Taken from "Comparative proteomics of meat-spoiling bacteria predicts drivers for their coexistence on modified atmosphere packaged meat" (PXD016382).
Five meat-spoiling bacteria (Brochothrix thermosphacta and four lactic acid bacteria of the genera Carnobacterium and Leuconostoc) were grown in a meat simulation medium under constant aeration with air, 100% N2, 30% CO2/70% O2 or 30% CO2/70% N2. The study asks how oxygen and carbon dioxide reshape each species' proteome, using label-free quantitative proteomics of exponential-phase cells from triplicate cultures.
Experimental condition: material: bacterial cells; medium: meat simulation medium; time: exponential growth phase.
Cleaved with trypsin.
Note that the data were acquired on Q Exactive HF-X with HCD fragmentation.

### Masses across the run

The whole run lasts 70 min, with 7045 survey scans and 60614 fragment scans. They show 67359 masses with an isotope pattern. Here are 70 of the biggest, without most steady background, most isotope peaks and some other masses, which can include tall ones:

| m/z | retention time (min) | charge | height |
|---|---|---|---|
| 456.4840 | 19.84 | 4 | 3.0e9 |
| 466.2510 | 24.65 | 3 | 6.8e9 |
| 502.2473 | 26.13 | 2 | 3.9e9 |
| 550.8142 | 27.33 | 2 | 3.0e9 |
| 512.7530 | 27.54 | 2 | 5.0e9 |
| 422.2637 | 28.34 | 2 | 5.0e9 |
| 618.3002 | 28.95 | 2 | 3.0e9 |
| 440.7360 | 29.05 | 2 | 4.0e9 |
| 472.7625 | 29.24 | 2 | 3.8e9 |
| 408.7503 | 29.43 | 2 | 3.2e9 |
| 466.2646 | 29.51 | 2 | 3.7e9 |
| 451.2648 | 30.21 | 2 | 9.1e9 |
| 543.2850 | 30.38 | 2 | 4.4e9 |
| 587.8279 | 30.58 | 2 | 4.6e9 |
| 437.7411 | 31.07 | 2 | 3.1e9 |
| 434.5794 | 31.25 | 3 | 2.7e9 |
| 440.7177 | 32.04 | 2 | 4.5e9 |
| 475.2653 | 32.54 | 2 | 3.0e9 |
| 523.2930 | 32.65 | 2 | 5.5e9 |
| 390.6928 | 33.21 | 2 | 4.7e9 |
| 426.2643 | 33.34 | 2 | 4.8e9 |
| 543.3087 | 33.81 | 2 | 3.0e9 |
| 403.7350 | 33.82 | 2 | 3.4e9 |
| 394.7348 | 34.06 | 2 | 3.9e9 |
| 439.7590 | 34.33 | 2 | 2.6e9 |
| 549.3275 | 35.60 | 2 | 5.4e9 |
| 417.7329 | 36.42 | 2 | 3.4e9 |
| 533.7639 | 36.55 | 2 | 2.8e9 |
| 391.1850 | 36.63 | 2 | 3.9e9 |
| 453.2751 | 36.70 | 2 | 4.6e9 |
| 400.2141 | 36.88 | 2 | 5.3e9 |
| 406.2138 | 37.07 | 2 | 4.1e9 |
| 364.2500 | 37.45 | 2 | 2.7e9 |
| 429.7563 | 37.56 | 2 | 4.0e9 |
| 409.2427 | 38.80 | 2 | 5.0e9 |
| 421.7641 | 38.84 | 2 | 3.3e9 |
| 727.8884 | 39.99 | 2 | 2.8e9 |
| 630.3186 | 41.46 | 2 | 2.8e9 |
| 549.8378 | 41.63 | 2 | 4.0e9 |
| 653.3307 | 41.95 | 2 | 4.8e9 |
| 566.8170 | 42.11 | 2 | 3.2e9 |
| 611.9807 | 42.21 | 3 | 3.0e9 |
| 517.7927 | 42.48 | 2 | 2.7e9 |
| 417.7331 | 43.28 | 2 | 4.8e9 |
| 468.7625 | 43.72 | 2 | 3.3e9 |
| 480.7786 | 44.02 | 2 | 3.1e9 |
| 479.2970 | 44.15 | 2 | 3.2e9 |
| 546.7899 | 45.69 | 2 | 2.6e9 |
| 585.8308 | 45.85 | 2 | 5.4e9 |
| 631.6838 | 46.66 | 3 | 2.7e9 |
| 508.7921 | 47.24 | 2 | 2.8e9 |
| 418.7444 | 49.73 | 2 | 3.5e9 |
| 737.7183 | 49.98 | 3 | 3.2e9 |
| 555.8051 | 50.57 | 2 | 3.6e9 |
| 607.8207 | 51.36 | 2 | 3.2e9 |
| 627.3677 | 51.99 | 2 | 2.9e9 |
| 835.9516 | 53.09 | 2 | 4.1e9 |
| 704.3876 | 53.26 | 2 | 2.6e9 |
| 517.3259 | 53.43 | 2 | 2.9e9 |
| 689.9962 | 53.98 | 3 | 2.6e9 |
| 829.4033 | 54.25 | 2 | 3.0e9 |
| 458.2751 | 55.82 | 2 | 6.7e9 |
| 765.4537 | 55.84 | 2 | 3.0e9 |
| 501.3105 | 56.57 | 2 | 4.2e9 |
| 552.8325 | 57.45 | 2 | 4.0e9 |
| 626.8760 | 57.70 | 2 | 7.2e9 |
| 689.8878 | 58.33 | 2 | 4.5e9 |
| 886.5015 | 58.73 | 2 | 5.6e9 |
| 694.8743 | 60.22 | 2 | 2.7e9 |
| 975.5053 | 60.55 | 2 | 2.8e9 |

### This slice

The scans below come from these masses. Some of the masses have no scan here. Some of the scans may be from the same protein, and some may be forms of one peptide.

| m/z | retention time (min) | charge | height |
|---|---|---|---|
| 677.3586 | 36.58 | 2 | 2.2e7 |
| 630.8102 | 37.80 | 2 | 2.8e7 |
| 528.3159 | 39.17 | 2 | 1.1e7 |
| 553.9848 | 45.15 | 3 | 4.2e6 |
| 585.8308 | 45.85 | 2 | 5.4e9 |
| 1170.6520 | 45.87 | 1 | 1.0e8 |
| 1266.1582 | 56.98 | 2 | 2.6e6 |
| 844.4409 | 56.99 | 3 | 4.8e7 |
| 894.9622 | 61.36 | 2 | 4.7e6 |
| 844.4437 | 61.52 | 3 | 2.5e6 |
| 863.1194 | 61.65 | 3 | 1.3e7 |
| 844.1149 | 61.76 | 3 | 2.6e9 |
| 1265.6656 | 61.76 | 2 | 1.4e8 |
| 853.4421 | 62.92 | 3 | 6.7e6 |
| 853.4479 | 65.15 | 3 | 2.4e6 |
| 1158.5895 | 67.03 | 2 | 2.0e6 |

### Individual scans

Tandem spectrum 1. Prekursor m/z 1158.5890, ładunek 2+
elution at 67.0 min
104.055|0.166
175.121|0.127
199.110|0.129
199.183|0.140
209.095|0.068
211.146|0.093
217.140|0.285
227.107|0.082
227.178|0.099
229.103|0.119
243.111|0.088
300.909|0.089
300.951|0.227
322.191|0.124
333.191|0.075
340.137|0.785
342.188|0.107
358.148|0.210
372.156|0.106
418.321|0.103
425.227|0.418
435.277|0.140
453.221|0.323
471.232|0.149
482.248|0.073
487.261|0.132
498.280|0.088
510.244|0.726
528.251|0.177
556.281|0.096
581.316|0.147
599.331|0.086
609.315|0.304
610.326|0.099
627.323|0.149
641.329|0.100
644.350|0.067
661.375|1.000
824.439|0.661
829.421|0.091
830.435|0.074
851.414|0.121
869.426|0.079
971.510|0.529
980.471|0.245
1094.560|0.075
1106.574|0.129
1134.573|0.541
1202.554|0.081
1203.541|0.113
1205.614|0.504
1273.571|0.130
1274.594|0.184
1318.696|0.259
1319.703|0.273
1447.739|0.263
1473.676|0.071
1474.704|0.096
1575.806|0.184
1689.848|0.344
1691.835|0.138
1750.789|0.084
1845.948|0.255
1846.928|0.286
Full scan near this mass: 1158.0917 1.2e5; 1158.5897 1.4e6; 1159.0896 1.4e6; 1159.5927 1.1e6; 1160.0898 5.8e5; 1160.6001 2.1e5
Labelled peaks:
y5 661.38
b3-H2O 340.14
b5-H2O 510.24
y6 824.44
y8 1134.57
y7 971.51
y9 1205.61
y13 1689.85
b4-H2O 453.22
b6-H2O 609.32
y10 13C 1319.70
y11 1447.74
y10 1318.70
y15 1845.95
b9-H2O 980.47
b3 358.15
y12 1575.81
b5 528.25
immonium M 104.06
b4 471.23
b6 627.32
y3 435.28
int(PELF) 487.26
a2 199.11
y1 175.12
y2 322.19
b8-H2O 851.41
int(PM) 229.10
int(PMI) 342.19
int(NQE) 372.16
int(NQ) 243.11
int(PMIGV) 498.28
a6 599.33
b2 227.11
b8 869.43
b2-H2O 209.10
y5-NH3 644.35
Putative IDs:
  EPMIGVNQELAYFYPELFR	99%

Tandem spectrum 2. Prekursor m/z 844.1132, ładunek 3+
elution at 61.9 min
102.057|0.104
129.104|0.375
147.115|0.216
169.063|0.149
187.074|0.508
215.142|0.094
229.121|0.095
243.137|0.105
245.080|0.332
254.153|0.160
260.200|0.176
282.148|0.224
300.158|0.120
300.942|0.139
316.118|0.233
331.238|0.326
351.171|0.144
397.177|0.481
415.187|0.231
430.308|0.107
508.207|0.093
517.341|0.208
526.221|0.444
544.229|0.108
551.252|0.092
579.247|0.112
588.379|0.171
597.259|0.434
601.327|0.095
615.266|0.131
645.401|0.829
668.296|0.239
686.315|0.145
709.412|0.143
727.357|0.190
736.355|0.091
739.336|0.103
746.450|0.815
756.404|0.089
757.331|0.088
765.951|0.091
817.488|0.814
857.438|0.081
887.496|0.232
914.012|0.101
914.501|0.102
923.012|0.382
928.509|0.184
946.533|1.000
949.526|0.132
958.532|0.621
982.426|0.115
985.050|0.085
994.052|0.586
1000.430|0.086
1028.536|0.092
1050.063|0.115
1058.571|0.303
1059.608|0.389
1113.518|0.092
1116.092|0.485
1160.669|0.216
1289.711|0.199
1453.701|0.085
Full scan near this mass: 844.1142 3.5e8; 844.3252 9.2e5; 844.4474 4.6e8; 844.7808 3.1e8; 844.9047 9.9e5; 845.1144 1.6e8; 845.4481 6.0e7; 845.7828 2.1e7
Labelled peaks:
y10 946.53
y7 645.40
y8 746.45
y9 817.49
y19 2+ 958.53
y20 2+ 994.05
b2 187.07
y22 2+ 1116.09
b4-H2O 397.18
b5-H2O 526.22
b6-H2O 597.26
y11 1059.61
y18 2+ 923.01
y1-H2O 129.10
int(DE) 245.08
y3 331.24
y21 2+ 1058.57
b7-H2O 668.30
int(DEA) 316.12
y17 2+ 887.50
b4 415.19
b3-H2O 282.15
y12 1160.67
y1 147.12
y5 517.34
y13 1289.71
b14-H2O 2+ 727.36
y2 260.20
y6 588.38
b2-H2O 169.06
y14 2+ 709.41
y19-H2O 2+ 949.53
b6 615.27
b3 300.16
b10-H2O 982.43
y21-NH3 2+ 1050.06
b5 544.23
y4 430.31
int(EL) 243.14
a1 102.06
b8-H2O 739.34
y18-NH3 2+ 914.50
y18-H2O 2+ 914.01
int(LD) 229.12
int(TL) 215.14
b11 1113.52
b14 2+ 736.36
y15 2+ 765.95
b10 1000.43
b14-H2O 1453.70
y20-H2O 2+ 985.05
Putative IDs:
  EGLDEAAANELKETLEATGASVALK	99%

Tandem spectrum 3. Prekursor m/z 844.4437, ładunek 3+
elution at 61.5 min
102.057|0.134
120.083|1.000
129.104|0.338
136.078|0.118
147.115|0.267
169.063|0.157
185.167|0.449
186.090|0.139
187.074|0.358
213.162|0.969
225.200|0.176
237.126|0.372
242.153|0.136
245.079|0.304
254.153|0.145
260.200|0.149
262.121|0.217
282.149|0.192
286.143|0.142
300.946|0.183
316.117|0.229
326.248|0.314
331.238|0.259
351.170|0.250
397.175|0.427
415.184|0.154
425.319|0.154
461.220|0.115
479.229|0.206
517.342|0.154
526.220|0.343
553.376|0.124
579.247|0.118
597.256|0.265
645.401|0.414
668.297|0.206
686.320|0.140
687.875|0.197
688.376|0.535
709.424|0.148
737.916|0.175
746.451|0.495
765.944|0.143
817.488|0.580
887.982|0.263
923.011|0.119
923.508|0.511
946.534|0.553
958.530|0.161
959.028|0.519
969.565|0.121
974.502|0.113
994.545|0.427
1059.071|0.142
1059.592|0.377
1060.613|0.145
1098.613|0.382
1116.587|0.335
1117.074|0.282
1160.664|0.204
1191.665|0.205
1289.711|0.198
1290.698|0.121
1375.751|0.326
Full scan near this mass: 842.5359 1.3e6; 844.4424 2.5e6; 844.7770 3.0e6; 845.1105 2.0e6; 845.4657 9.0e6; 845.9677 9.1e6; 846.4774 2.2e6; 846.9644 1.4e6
Relative to scan 2, the neutral mass is about 0.99 Da heavier. Recurring here: scan 2's y5, y7, y8, y9, y10, y12, y13 and y15 2+. Moved by the same mass, divided by the ion's charge: that scan's y17 2+ to 887.98, y18 2+ to 923.51, y19 2+ to 959.03, y20 2+ to 994.55, y21 2+ to 1059.07.
Labelled peaks:
y9 817.49
y10 946.53
y19 2+ 959.03
y18 2+ 923.51
y8 746.45
b4-H2O 397.18
y20 2+ 994.55
y7 645.40
b2 187.07
b5-H2O 526.22
y1-H2O 129.10
y22 2+ 1116.59
int(DE) 245.08
y1 147.12
b6-H2O 597.26
y17 2+ 887.98
y3 331.24
int(DEA) 316.12
b7-H2O 668.30
y12 1160.66
y13 1289.71
b3-H2O 282.15
b2-H2O 169.06
b4 415.18
y5 517.34
y2 260.20
y15 2+ 765.94
int(GLD) 286.14
y21 2+ 1059.07
b13 2+ 686.32
a1 102.06
Putative IDs:
  EGLDEAAAN(deam)ELKETLEATGASVALK	95%

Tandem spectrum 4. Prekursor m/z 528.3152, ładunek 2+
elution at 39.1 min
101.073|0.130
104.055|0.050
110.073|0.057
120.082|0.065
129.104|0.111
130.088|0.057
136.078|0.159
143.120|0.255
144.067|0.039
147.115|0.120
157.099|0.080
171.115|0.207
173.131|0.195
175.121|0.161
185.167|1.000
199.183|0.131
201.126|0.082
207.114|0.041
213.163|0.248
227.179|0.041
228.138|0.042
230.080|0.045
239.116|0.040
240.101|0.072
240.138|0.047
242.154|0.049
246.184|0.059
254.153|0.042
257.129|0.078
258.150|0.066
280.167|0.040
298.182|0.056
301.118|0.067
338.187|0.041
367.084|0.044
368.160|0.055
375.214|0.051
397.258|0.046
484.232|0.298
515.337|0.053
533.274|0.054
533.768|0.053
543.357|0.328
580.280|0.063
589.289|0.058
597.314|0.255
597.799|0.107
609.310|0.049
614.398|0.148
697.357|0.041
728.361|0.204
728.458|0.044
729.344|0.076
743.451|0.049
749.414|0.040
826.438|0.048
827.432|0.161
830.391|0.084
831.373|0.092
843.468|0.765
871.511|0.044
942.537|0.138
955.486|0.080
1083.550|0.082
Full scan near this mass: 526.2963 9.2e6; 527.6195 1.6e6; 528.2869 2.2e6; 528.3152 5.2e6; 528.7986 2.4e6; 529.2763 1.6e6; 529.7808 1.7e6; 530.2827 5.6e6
Labelled peaks:
a2 185.17
y8 843.47
y5 543.36
b2 213.16
y6 614.40
y9 942.54
y1 147.12
y1-H2O 129.10
int(DNA) 301.12
y2 246.18
y1-NH3 130.09
int(PSI) 298.18
y8-NH3 826.44
b7 697.36
int(PSI-H2O) 280.17
Putative IDs:
  LVDNAPSIVK	99%

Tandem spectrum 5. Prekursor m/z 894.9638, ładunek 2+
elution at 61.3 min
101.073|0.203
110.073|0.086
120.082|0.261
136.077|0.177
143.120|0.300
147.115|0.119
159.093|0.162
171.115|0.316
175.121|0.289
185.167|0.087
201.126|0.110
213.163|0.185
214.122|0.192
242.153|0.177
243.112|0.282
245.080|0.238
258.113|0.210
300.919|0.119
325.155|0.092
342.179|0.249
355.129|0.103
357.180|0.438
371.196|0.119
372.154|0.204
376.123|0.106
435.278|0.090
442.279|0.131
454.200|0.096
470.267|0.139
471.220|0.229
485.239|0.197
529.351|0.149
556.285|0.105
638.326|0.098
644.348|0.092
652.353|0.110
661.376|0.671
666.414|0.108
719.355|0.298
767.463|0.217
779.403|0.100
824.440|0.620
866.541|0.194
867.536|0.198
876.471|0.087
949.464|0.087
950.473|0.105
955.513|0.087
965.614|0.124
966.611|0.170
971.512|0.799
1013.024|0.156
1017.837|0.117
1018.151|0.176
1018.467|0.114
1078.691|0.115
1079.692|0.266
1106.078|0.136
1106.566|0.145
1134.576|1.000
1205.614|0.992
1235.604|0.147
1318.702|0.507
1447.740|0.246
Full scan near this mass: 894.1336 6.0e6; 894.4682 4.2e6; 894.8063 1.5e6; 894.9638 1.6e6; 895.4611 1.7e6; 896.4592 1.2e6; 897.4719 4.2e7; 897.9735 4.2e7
Against scan 1, this peptide measures about 527.25 Da lighter. Shared peaks include scan 1's y3, y5, y6, y7, y8, y9, y10 and y11. Shifted by that mass: scan 1's b8 to 342.18 (b3 here).
Labelled peaks:
y8 1134.58
y9 1205.61
y7 971.51
y5 661.38
y6 824.44
y10 1318.70
y1 175.12
int(NQ) 243.11
immonium F 120.08
b3 342.18
y11 1447.74
int(QE) 258.11
int(NQE) 372.15
immonium Q 101.07
int(NQEL) 485.24
b2 214.12
immonium Y 136.08
int(QEL) 371.20
y12-H2O 2+ 779.40
b6-NH3 638.33
b4-NH3 454.20
b3-NH3 325.16
y5-NH3 644.35
y3 435.28
Putative IDs:
  VNQELAYFYPELFR	99%

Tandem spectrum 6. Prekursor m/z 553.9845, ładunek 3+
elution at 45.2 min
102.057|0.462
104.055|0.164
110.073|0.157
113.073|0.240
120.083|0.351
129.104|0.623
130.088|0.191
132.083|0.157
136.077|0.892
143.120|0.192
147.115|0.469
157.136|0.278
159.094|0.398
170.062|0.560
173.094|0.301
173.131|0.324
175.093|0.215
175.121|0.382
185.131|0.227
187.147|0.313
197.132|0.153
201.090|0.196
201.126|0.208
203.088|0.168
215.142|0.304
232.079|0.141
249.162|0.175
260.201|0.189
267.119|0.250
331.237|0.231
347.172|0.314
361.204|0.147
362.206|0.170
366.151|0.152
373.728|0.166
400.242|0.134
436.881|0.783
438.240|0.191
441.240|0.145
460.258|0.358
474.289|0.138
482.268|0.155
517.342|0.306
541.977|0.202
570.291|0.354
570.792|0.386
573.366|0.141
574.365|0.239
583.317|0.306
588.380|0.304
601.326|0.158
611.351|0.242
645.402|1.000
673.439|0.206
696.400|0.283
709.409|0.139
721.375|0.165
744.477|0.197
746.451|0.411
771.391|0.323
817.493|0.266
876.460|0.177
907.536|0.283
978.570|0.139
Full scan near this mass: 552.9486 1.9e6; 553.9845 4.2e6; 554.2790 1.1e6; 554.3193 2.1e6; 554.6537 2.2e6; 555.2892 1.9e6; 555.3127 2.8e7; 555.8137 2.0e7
Compared with scan 2, the neutral mass is about 870.39 Da lighter. Shared peaks include that scan's y2, y3, y5, y6, y7, y8, y9 and y14 2+.
Labelled peaks:
y7 645.40
y1-H2O 129.10
y1 147.12
a1 102.06
y8 746.45
b5-H2O 583.32
y5 517.34
a2 215.14
y6 588.38
b6-H2O 696.40
y9 817.49
y3 331.24
y1-NH3 130.09
y2 260.20
y8 2+ 373.73
b5 601.33
b4-H2O 482.27
y14 2+ 709.41
y9-H2O 2+ 400.24
Putative IDs:
  ELKETLEATGASVALK	99%

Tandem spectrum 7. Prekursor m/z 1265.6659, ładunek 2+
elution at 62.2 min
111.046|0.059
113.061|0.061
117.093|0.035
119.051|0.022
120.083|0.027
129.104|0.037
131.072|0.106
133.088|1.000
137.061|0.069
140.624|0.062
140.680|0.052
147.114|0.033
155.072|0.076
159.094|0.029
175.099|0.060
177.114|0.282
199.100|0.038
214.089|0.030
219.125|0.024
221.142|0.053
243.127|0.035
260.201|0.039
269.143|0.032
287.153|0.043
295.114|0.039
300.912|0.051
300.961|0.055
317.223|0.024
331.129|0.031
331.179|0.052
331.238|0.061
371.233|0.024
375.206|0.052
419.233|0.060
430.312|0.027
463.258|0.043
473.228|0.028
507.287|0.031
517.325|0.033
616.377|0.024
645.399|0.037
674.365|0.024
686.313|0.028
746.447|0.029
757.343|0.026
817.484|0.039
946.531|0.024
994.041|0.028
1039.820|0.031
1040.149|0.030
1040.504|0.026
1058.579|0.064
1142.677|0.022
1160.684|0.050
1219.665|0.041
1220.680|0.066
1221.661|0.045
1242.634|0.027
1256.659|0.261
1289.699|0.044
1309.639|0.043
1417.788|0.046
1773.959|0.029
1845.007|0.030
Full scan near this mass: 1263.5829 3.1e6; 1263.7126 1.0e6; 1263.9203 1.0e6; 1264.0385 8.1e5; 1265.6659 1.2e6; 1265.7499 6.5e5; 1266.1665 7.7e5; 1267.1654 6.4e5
The same neutral mass as scan 2, at another charge and at about the same time. Shared peaks include scan 2's y7, y8, y9, y10, y12, y13, y20 2+ and y21 2+.
Labelled peaks:
precursor-H2O 2+ 1256.66
y21 2+ 1058.58
y3 331.24
y12 1160.68
y14 1417.79
y13 1289.70
y2 260.20
y9 817.48
y1-H2O 129.10
y7 645.40
y5 517.33
y1 147.11
y18 1845.01
y17 1773.96
y8 746.45
y20 2+ 994.04
b7 686.31
int(ETLE) 473.23
y4 430.31
b8 757.34
y10 946.53
int(ELK) 371.23
Putative IDs:
  EGLDEAAANELKETLEATGASVALK	99%

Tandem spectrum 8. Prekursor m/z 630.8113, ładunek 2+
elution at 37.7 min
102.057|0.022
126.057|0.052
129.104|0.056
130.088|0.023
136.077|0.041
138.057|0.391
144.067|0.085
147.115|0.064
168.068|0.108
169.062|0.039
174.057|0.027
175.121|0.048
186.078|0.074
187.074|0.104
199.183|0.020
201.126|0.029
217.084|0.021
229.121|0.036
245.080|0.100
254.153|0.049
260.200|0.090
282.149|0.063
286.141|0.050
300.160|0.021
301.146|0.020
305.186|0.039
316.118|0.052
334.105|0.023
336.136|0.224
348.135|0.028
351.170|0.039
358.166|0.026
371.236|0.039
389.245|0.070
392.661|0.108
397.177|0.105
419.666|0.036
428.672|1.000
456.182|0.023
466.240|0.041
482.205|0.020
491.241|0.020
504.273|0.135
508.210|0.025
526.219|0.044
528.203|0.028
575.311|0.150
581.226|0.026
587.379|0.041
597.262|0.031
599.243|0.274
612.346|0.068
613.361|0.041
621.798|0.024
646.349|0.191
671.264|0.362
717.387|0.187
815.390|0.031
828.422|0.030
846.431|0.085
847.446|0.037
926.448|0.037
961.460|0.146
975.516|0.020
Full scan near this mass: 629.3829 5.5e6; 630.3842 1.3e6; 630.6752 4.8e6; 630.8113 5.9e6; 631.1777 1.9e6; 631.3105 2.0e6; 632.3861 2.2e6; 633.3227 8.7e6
Compared with scan 3, this peptide measures about 1270.70 Da lighter. Shared peaks include that scan's b2, y1 and y2.
Labelled peaks:
y6 646.35
y7 717.39
y5 575.31
y9 961.46
y4 504.27
b4-H2O 397.18
b2 187.07
y2 260.20
y8 846.43
y3 389.25
y1 147.12
b3-H2O 282.15
y1-H2O 129.10
int(DEA) 316.12
int(GLD) 286.14
b5-H2O 526.22
y3-H2O 371.24
b2-H2O 169.06
b6-H2O 597.26
y8-H2O 828.42
int(LDE) 358.17
precursor-H2O 2+ 621.80
y1-NH3 130.09
a1 102.06
b3 300.16
Putative IDs:
  EGLDEAAAN(deam)ELK	99%

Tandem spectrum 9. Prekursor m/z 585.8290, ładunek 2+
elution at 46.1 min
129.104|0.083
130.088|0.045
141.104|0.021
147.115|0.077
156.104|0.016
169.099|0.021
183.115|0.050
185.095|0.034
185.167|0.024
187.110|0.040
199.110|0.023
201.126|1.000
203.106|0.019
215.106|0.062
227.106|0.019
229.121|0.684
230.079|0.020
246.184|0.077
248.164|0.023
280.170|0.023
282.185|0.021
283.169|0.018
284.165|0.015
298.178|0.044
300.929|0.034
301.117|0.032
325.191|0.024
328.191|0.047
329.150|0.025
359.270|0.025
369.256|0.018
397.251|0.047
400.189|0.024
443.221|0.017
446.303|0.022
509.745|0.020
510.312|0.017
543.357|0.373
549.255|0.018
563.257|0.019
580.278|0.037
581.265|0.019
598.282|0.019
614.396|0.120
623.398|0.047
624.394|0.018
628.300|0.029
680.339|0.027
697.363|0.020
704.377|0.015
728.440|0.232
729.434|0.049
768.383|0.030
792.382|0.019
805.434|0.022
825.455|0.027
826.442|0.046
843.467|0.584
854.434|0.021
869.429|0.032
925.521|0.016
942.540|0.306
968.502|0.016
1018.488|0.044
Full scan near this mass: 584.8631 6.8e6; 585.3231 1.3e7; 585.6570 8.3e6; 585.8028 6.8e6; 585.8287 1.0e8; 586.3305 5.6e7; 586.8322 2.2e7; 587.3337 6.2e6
Against scan 4, this peptide measures about 115.03 Da heavier. Shared peaks include scan 4's y1, y2, y5, y6, y8 and y9. Moved by the same mass: that scan's b2 to 328.19 (b3 here).
Labelled peaks:
a2 201.13
b2 229.12
y8 843.47
y5 543.36
y9 942.54
y7 728.44
y6 614.40
y1-H2O 129.10
y2 246.18
y1 147.12
int(VD) 215.11
int(PSIV) 397.25
b3 328.19
y8-NH3 826.44
y1-NH3 130.09
int(PSI) 298.18
int(VD-CO) 187.11
int(PS) 185.10
int(DNA) 301.12
b6 628.30
y8-H2O 825.46
y3 359.27
int(VDN) 329.15
int(VDNA) 400.19
int(PSI-H2O) 280.17
y4 446.30
int(AP) 169.10
int(AP-CO) 141.10
int(DN) 230.08
b4 443.22
Putative IDs:
  DLVDNAPSIVK	99%

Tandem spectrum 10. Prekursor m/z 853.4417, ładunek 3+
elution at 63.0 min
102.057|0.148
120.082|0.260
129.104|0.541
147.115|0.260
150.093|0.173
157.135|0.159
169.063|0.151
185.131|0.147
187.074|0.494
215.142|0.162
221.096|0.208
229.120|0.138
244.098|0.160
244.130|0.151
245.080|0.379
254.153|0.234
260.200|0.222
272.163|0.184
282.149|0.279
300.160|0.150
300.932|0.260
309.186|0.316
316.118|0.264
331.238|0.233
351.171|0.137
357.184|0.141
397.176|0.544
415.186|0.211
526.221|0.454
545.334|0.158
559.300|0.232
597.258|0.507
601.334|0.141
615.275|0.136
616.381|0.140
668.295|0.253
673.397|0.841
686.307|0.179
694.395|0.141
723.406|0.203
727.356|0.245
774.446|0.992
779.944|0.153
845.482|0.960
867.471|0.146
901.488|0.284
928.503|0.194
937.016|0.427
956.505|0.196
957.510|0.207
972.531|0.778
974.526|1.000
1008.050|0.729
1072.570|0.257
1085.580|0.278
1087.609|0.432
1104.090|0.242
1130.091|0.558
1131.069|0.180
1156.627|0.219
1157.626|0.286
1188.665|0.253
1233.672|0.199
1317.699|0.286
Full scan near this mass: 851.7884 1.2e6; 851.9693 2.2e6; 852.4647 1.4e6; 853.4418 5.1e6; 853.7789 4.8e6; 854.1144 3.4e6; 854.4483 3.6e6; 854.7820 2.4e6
Compared with scan 2, the neutral mass is about 27.99 Da heavier. Recurring here: scan 2's b2, b3, b4, b6, y1, y2 and y3. Moved by the same mass: scan 2's y5 to 545.33, y7 to 673.40, y8 to 774.45, y9 to 845.48, y10 to 974.53.
Labelled peaks:
y10 974.53
y8 774.45
y9 845.48
y7 673.40
y19 2+ 972.53
y20 2+ 1008.05
y22 2+ 1130.09
b4-H2O 397.18
y1-H2O 129.10
b6-H2O 597.26
b2 187.07
b5-H2O 526.22
y11 1087.61
y18 2+ 937.02
int(DE) 245.08
y13 1317.70
y17 2+ 901.49
b3-H2O 282.15
int(DEA) 316.12
y1 147.12
y21 2+ 1072.57
y12 1188.67
b7-H2O 668.30
b14-H2O 2+ 727.36
y3 331.24
y2 260.20
b4 415.19
y10-NH3 957.51
y14 2+ 723.41
y10-H2O 956.51
y18-NH3 2+ 928.50
a3 272.16
b7 686.31
int(TL) 215.14
int(NE) 244.10
int(AL-CO) 157.14
y5 545.33
y15 2+ 779.94
b2-H2O 169.06
b3 300.16
a1 102.06
int(AL) 185.13
int(NEL) 357.18
y6 616.38
int(LD) 229.12
b6 615.28
Putative IDs:
  EGLDEAAANELKETLEATGAS(fo)VALK	85%

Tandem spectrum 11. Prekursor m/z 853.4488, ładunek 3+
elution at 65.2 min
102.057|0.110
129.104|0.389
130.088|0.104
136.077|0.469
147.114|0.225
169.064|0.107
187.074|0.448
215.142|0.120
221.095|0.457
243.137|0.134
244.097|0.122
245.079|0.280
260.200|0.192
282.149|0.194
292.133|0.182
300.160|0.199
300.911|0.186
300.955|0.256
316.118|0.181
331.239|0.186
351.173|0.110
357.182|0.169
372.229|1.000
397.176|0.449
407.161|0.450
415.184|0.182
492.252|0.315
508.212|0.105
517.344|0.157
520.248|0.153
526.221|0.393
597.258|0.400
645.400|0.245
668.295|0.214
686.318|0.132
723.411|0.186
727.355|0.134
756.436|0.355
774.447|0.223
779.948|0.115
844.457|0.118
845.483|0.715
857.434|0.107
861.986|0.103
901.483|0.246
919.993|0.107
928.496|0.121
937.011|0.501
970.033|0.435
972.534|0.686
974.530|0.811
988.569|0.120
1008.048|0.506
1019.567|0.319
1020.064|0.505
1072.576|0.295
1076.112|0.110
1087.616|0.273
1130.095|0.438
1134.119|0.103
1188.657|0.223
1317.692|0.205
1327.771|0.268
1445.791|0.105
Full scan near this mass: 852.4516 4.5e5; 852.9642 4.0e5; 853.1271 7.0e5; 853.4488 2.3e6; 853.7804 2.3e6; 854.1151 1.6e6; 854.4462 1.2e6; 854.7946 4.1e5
Same precursor as scan 10, but 2 min later. A modification may sit on another residue here, which would move the fragments between the two sites. The peaks in common include scan 10's y14 2+, y15 2+, y17 2+, y18 2+, y19 2+, y20 2+, y21 2+ and y22 2+.
Labelled peaks:
y10 974.53
y9 845.48
y19 2+ 972.53
y20 2+ 1008.05
y18 2+ 937.01
b4-H2O 397.18
b2 187.07
y22 2+ 1130.10
b6-H2O 597.26
b5-H2O 526.22
y1-H2O 129.10
y8-H2O 756.44
y21 2+ 1072.58
int(DE) 245.08
y11 1087.62
y17 2+ 901.48
y7 645.40
y1 147.11
y12 1188.66
y8 774.45
b7-H2O 668.30
y13 1317.69
b3 300.16
b3-H2O 282.15
y2 260.20
y3 331.24
y14 2+ 723.41
b4 415.18
int(DEA) 316.12
int(NEL) 357.18
y5 517.34
b14-H2O 2+ 727.36
int(EL) 243.14
b7 686.32
int(NE) 244.10
y18-NH3 2+ 928.50
int(TL) 215.14
y16 2+ 844.46
y15 2+ 779.95
a1 102.06
b16 2+ 857.43
b2-H2O 169.06
y14 1445.79
y1-NH3 130.09
Putative IDs:
  EGLDEAAANELKETLEAT(fo)GASVALK	90%

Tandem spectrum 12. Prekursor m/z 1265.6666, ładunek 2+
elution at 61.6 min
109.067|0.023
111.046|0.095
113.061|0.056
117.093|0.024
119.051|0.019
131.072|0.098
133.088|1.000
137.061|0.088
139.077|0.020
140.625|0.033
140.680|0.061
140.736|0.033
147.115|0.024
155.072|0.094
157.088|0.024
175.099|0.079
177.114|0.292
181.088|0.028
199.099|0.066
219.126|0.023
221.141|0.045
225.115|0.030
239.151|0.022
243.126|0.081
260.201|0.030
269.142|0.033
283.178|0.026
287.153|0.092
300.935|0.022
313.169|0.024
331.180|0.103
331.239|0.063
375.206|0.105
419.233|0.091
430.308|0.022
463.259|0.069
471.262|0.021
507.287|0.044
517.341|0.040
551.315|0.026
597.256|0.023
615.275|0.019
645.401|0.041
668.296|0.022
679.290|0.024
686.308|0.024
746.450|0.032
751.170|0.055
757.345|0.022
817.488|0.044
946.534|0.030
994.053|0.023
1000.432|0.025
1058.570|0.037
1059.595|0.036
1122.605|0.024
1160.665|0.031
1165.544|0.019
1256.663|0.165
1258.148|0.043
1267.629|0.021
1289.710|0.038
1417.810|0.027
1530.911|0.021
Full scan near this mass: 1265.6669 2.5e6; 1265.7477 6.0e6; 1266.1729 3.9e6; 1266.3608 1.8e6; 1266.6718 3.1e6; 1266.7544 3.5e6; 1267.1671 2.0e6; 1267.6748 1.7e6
The same neutral mass as scan 2, in a different charge state and at about the same time. Recurring here: that scan's y7, y8, y9, y10, y12, y13, y20 2+ and y21 2+.
Labelled peaks:
precursor-H2O 2+ 1256.66
y3 331.24
y9 817.49
y7 645.40
y5 517.34
y13 1289.71
y21 2+ 1058.57
y8 746.45
y12 1160.67
y10 946.53
y2 260.20
y14 1417.81
b10 1000.43
y1 147.12
b7 686.31
b6-H2O 597.26
y20 2+ 994.05
y4 430.31
b8 757.35
b7-H2O 668.30
b6 615.28
Putative IDs:
  EGLDEAAANELKETLEATGASVALK	99%

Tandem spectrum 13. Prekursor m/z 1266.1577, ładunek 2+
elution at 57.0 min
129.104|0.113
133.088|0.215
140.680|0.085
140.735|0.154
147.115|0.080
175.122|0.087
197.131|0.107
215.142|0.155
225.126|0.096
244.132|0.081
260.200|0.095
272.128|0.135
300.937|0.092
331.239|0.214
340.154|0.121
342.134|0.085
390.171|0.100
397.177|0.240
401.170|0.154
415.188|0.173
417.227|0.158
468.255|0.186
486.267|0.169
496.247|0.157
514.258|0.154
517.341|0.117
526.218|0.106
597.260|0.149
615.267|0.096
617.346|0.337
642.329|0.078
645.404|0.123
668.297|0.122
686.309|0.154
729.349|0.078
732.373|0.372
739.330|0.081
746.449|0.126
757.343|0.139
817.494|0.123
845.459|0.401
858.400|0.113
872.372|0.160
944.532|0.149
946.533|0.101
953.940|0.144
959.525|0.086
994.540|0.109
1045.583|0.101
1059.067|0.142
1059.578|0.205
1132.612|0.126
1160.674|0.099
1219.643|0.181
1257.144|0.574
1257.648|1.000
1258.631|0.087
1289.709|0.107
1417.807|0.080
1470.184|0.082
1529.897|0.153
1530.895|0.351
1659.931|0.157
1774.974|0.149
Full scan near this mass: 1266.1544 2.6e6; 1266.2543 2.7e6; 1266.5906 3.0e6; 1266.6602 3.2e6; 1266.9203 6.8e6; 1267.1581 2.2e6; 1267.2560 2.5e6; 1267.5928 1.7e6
The same neutral mass as scan 3, in a different charge state, but 5 min earlier. Shared peaks include that scan's y7, y8, y9, y10, y12, y13, y20 2+ and y21 2+.
Labelled peaks:
precursor-NH3 2+ 1257.65
precursor-H2O 2+ 1257.14
y15 1530.90
b4-H2O 397.18
y3 331.24
b4 415.19
b9 872.37
y16 1659.93
int(TL) 215.14
b7 686.31
b6-H2O 597.26
y17 1774.97
y21 2+ 1059.07
b8 757.34
int(EAA) 272.13
y8 746.45
y9 817.49
y7 645.40
b7-H2O 668.30
y5 517.34
y1-H2O 129.10
y20 2+ 994.54
int(TL-H2O) 197.13
y13 1289.71
b5-H2O 526.22
y10 946.53
y12 1160.67
b6 615.27
y2 260.20
b8-H2O 739.33
y14 1417.81
y1 147.12
a8 729.35
Putative IDs:
  EGLDEAAAN(deam)ELKETLEATGASVALK	99%

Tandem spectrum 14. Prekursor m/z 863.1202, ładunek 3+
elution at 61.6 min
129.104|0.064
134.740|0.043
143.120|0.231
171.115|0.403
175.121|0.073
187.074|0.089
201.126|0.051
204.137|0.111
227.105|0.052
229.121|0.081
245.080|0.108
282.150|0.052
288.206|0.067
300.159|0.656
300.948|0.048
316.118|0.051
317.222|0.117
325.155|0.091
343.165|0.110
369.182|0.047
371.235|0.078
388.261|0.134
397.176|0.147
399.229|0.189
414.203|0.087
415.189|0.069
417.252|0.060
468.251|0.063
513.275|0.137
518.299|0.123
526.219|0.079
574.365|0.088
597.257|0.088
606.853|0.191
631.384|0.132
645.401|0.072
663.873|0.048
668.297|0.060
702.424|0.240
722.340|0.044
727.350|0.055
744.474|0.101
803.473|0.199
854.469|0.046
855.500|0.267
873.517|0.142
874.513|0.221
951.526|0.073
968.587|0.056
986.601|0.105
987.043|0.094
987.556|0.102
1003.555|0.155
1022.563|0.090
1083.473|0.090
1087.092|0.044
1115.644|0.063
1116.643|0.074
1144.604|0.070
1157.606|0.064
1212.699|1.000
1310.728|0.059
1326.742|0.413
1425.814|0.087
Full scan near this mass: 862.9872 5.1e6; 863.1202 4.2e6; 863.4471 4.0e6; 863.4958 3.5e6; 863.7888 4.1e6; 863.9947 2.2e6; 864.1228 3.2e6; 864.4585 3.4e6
Labelled peaks: none made
Putative IDs: unknown

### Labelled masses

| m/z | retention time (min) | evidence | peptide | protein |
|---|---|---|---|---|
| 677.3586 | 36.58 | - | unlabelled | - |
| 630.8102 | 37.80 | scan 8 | EGLDEAAAN(deam)ELK | rplL |
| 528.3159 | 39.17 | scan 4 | LVDNAPSIVK | rplL |
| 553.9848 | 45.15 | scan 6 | ELKETLEATGASVALK | rplL |
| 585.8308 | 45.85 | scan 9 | DLVDNAPSIVK | rplL |
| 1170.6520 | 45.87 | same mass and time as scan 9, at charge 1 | DLVDNAPSIVK | rplL |
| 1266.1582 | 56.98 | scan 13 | EGLDEAAAN(deam)ELKETLEATGASVALK | rplL |
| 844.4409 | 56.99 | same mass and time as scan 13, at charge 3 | EGLDEAAAN(deam)ELKETLEATGASVALK | rplL |
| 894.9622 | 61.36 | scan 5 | VNQELAYFYPELFR | CSN1S1 of Bos taurus, a contaminant |
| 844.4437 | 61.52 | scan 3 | EGLDEAAAN(deam)ELKETLEATGASVALK | rplL |
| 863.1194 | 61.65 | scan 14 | unlabelled | - |
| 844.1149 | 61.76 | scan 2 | EGLDEAAANELKETLEATGASVALK | rplL |
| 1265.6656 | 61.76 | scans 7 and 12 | EGLDEAAANELKETLEATGASVALK | rplL |
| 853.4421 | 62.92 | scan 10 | EGLDEAAANELKETLEATGAS(fo)VALK | rplL |
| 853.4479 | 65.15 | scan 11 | EGLDEAAANELKETLEAT(fo)GASVALK | rplL |
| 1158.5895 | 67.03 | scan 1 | EPMIGVNQELAYFYPELFR | CSN1S1 of Bos taurus, a contaminant |

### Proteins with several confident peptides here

- Scans 1 and 5: 2 peptides of Alpha-S1-casein (CSN1S1, P02662, Bos taurus), a common contaminant. These scans cover residues 148-166 of its 214 residues.
- Scans 2, 3, 4, 6, 7, 8, 9, 10, 11, 12 and 13: 5 peptides of Large ribosomal subunit protein bL12 (rplL, A0A9Q3SVM8). These scans cover residues 86-121 of its 121 residues.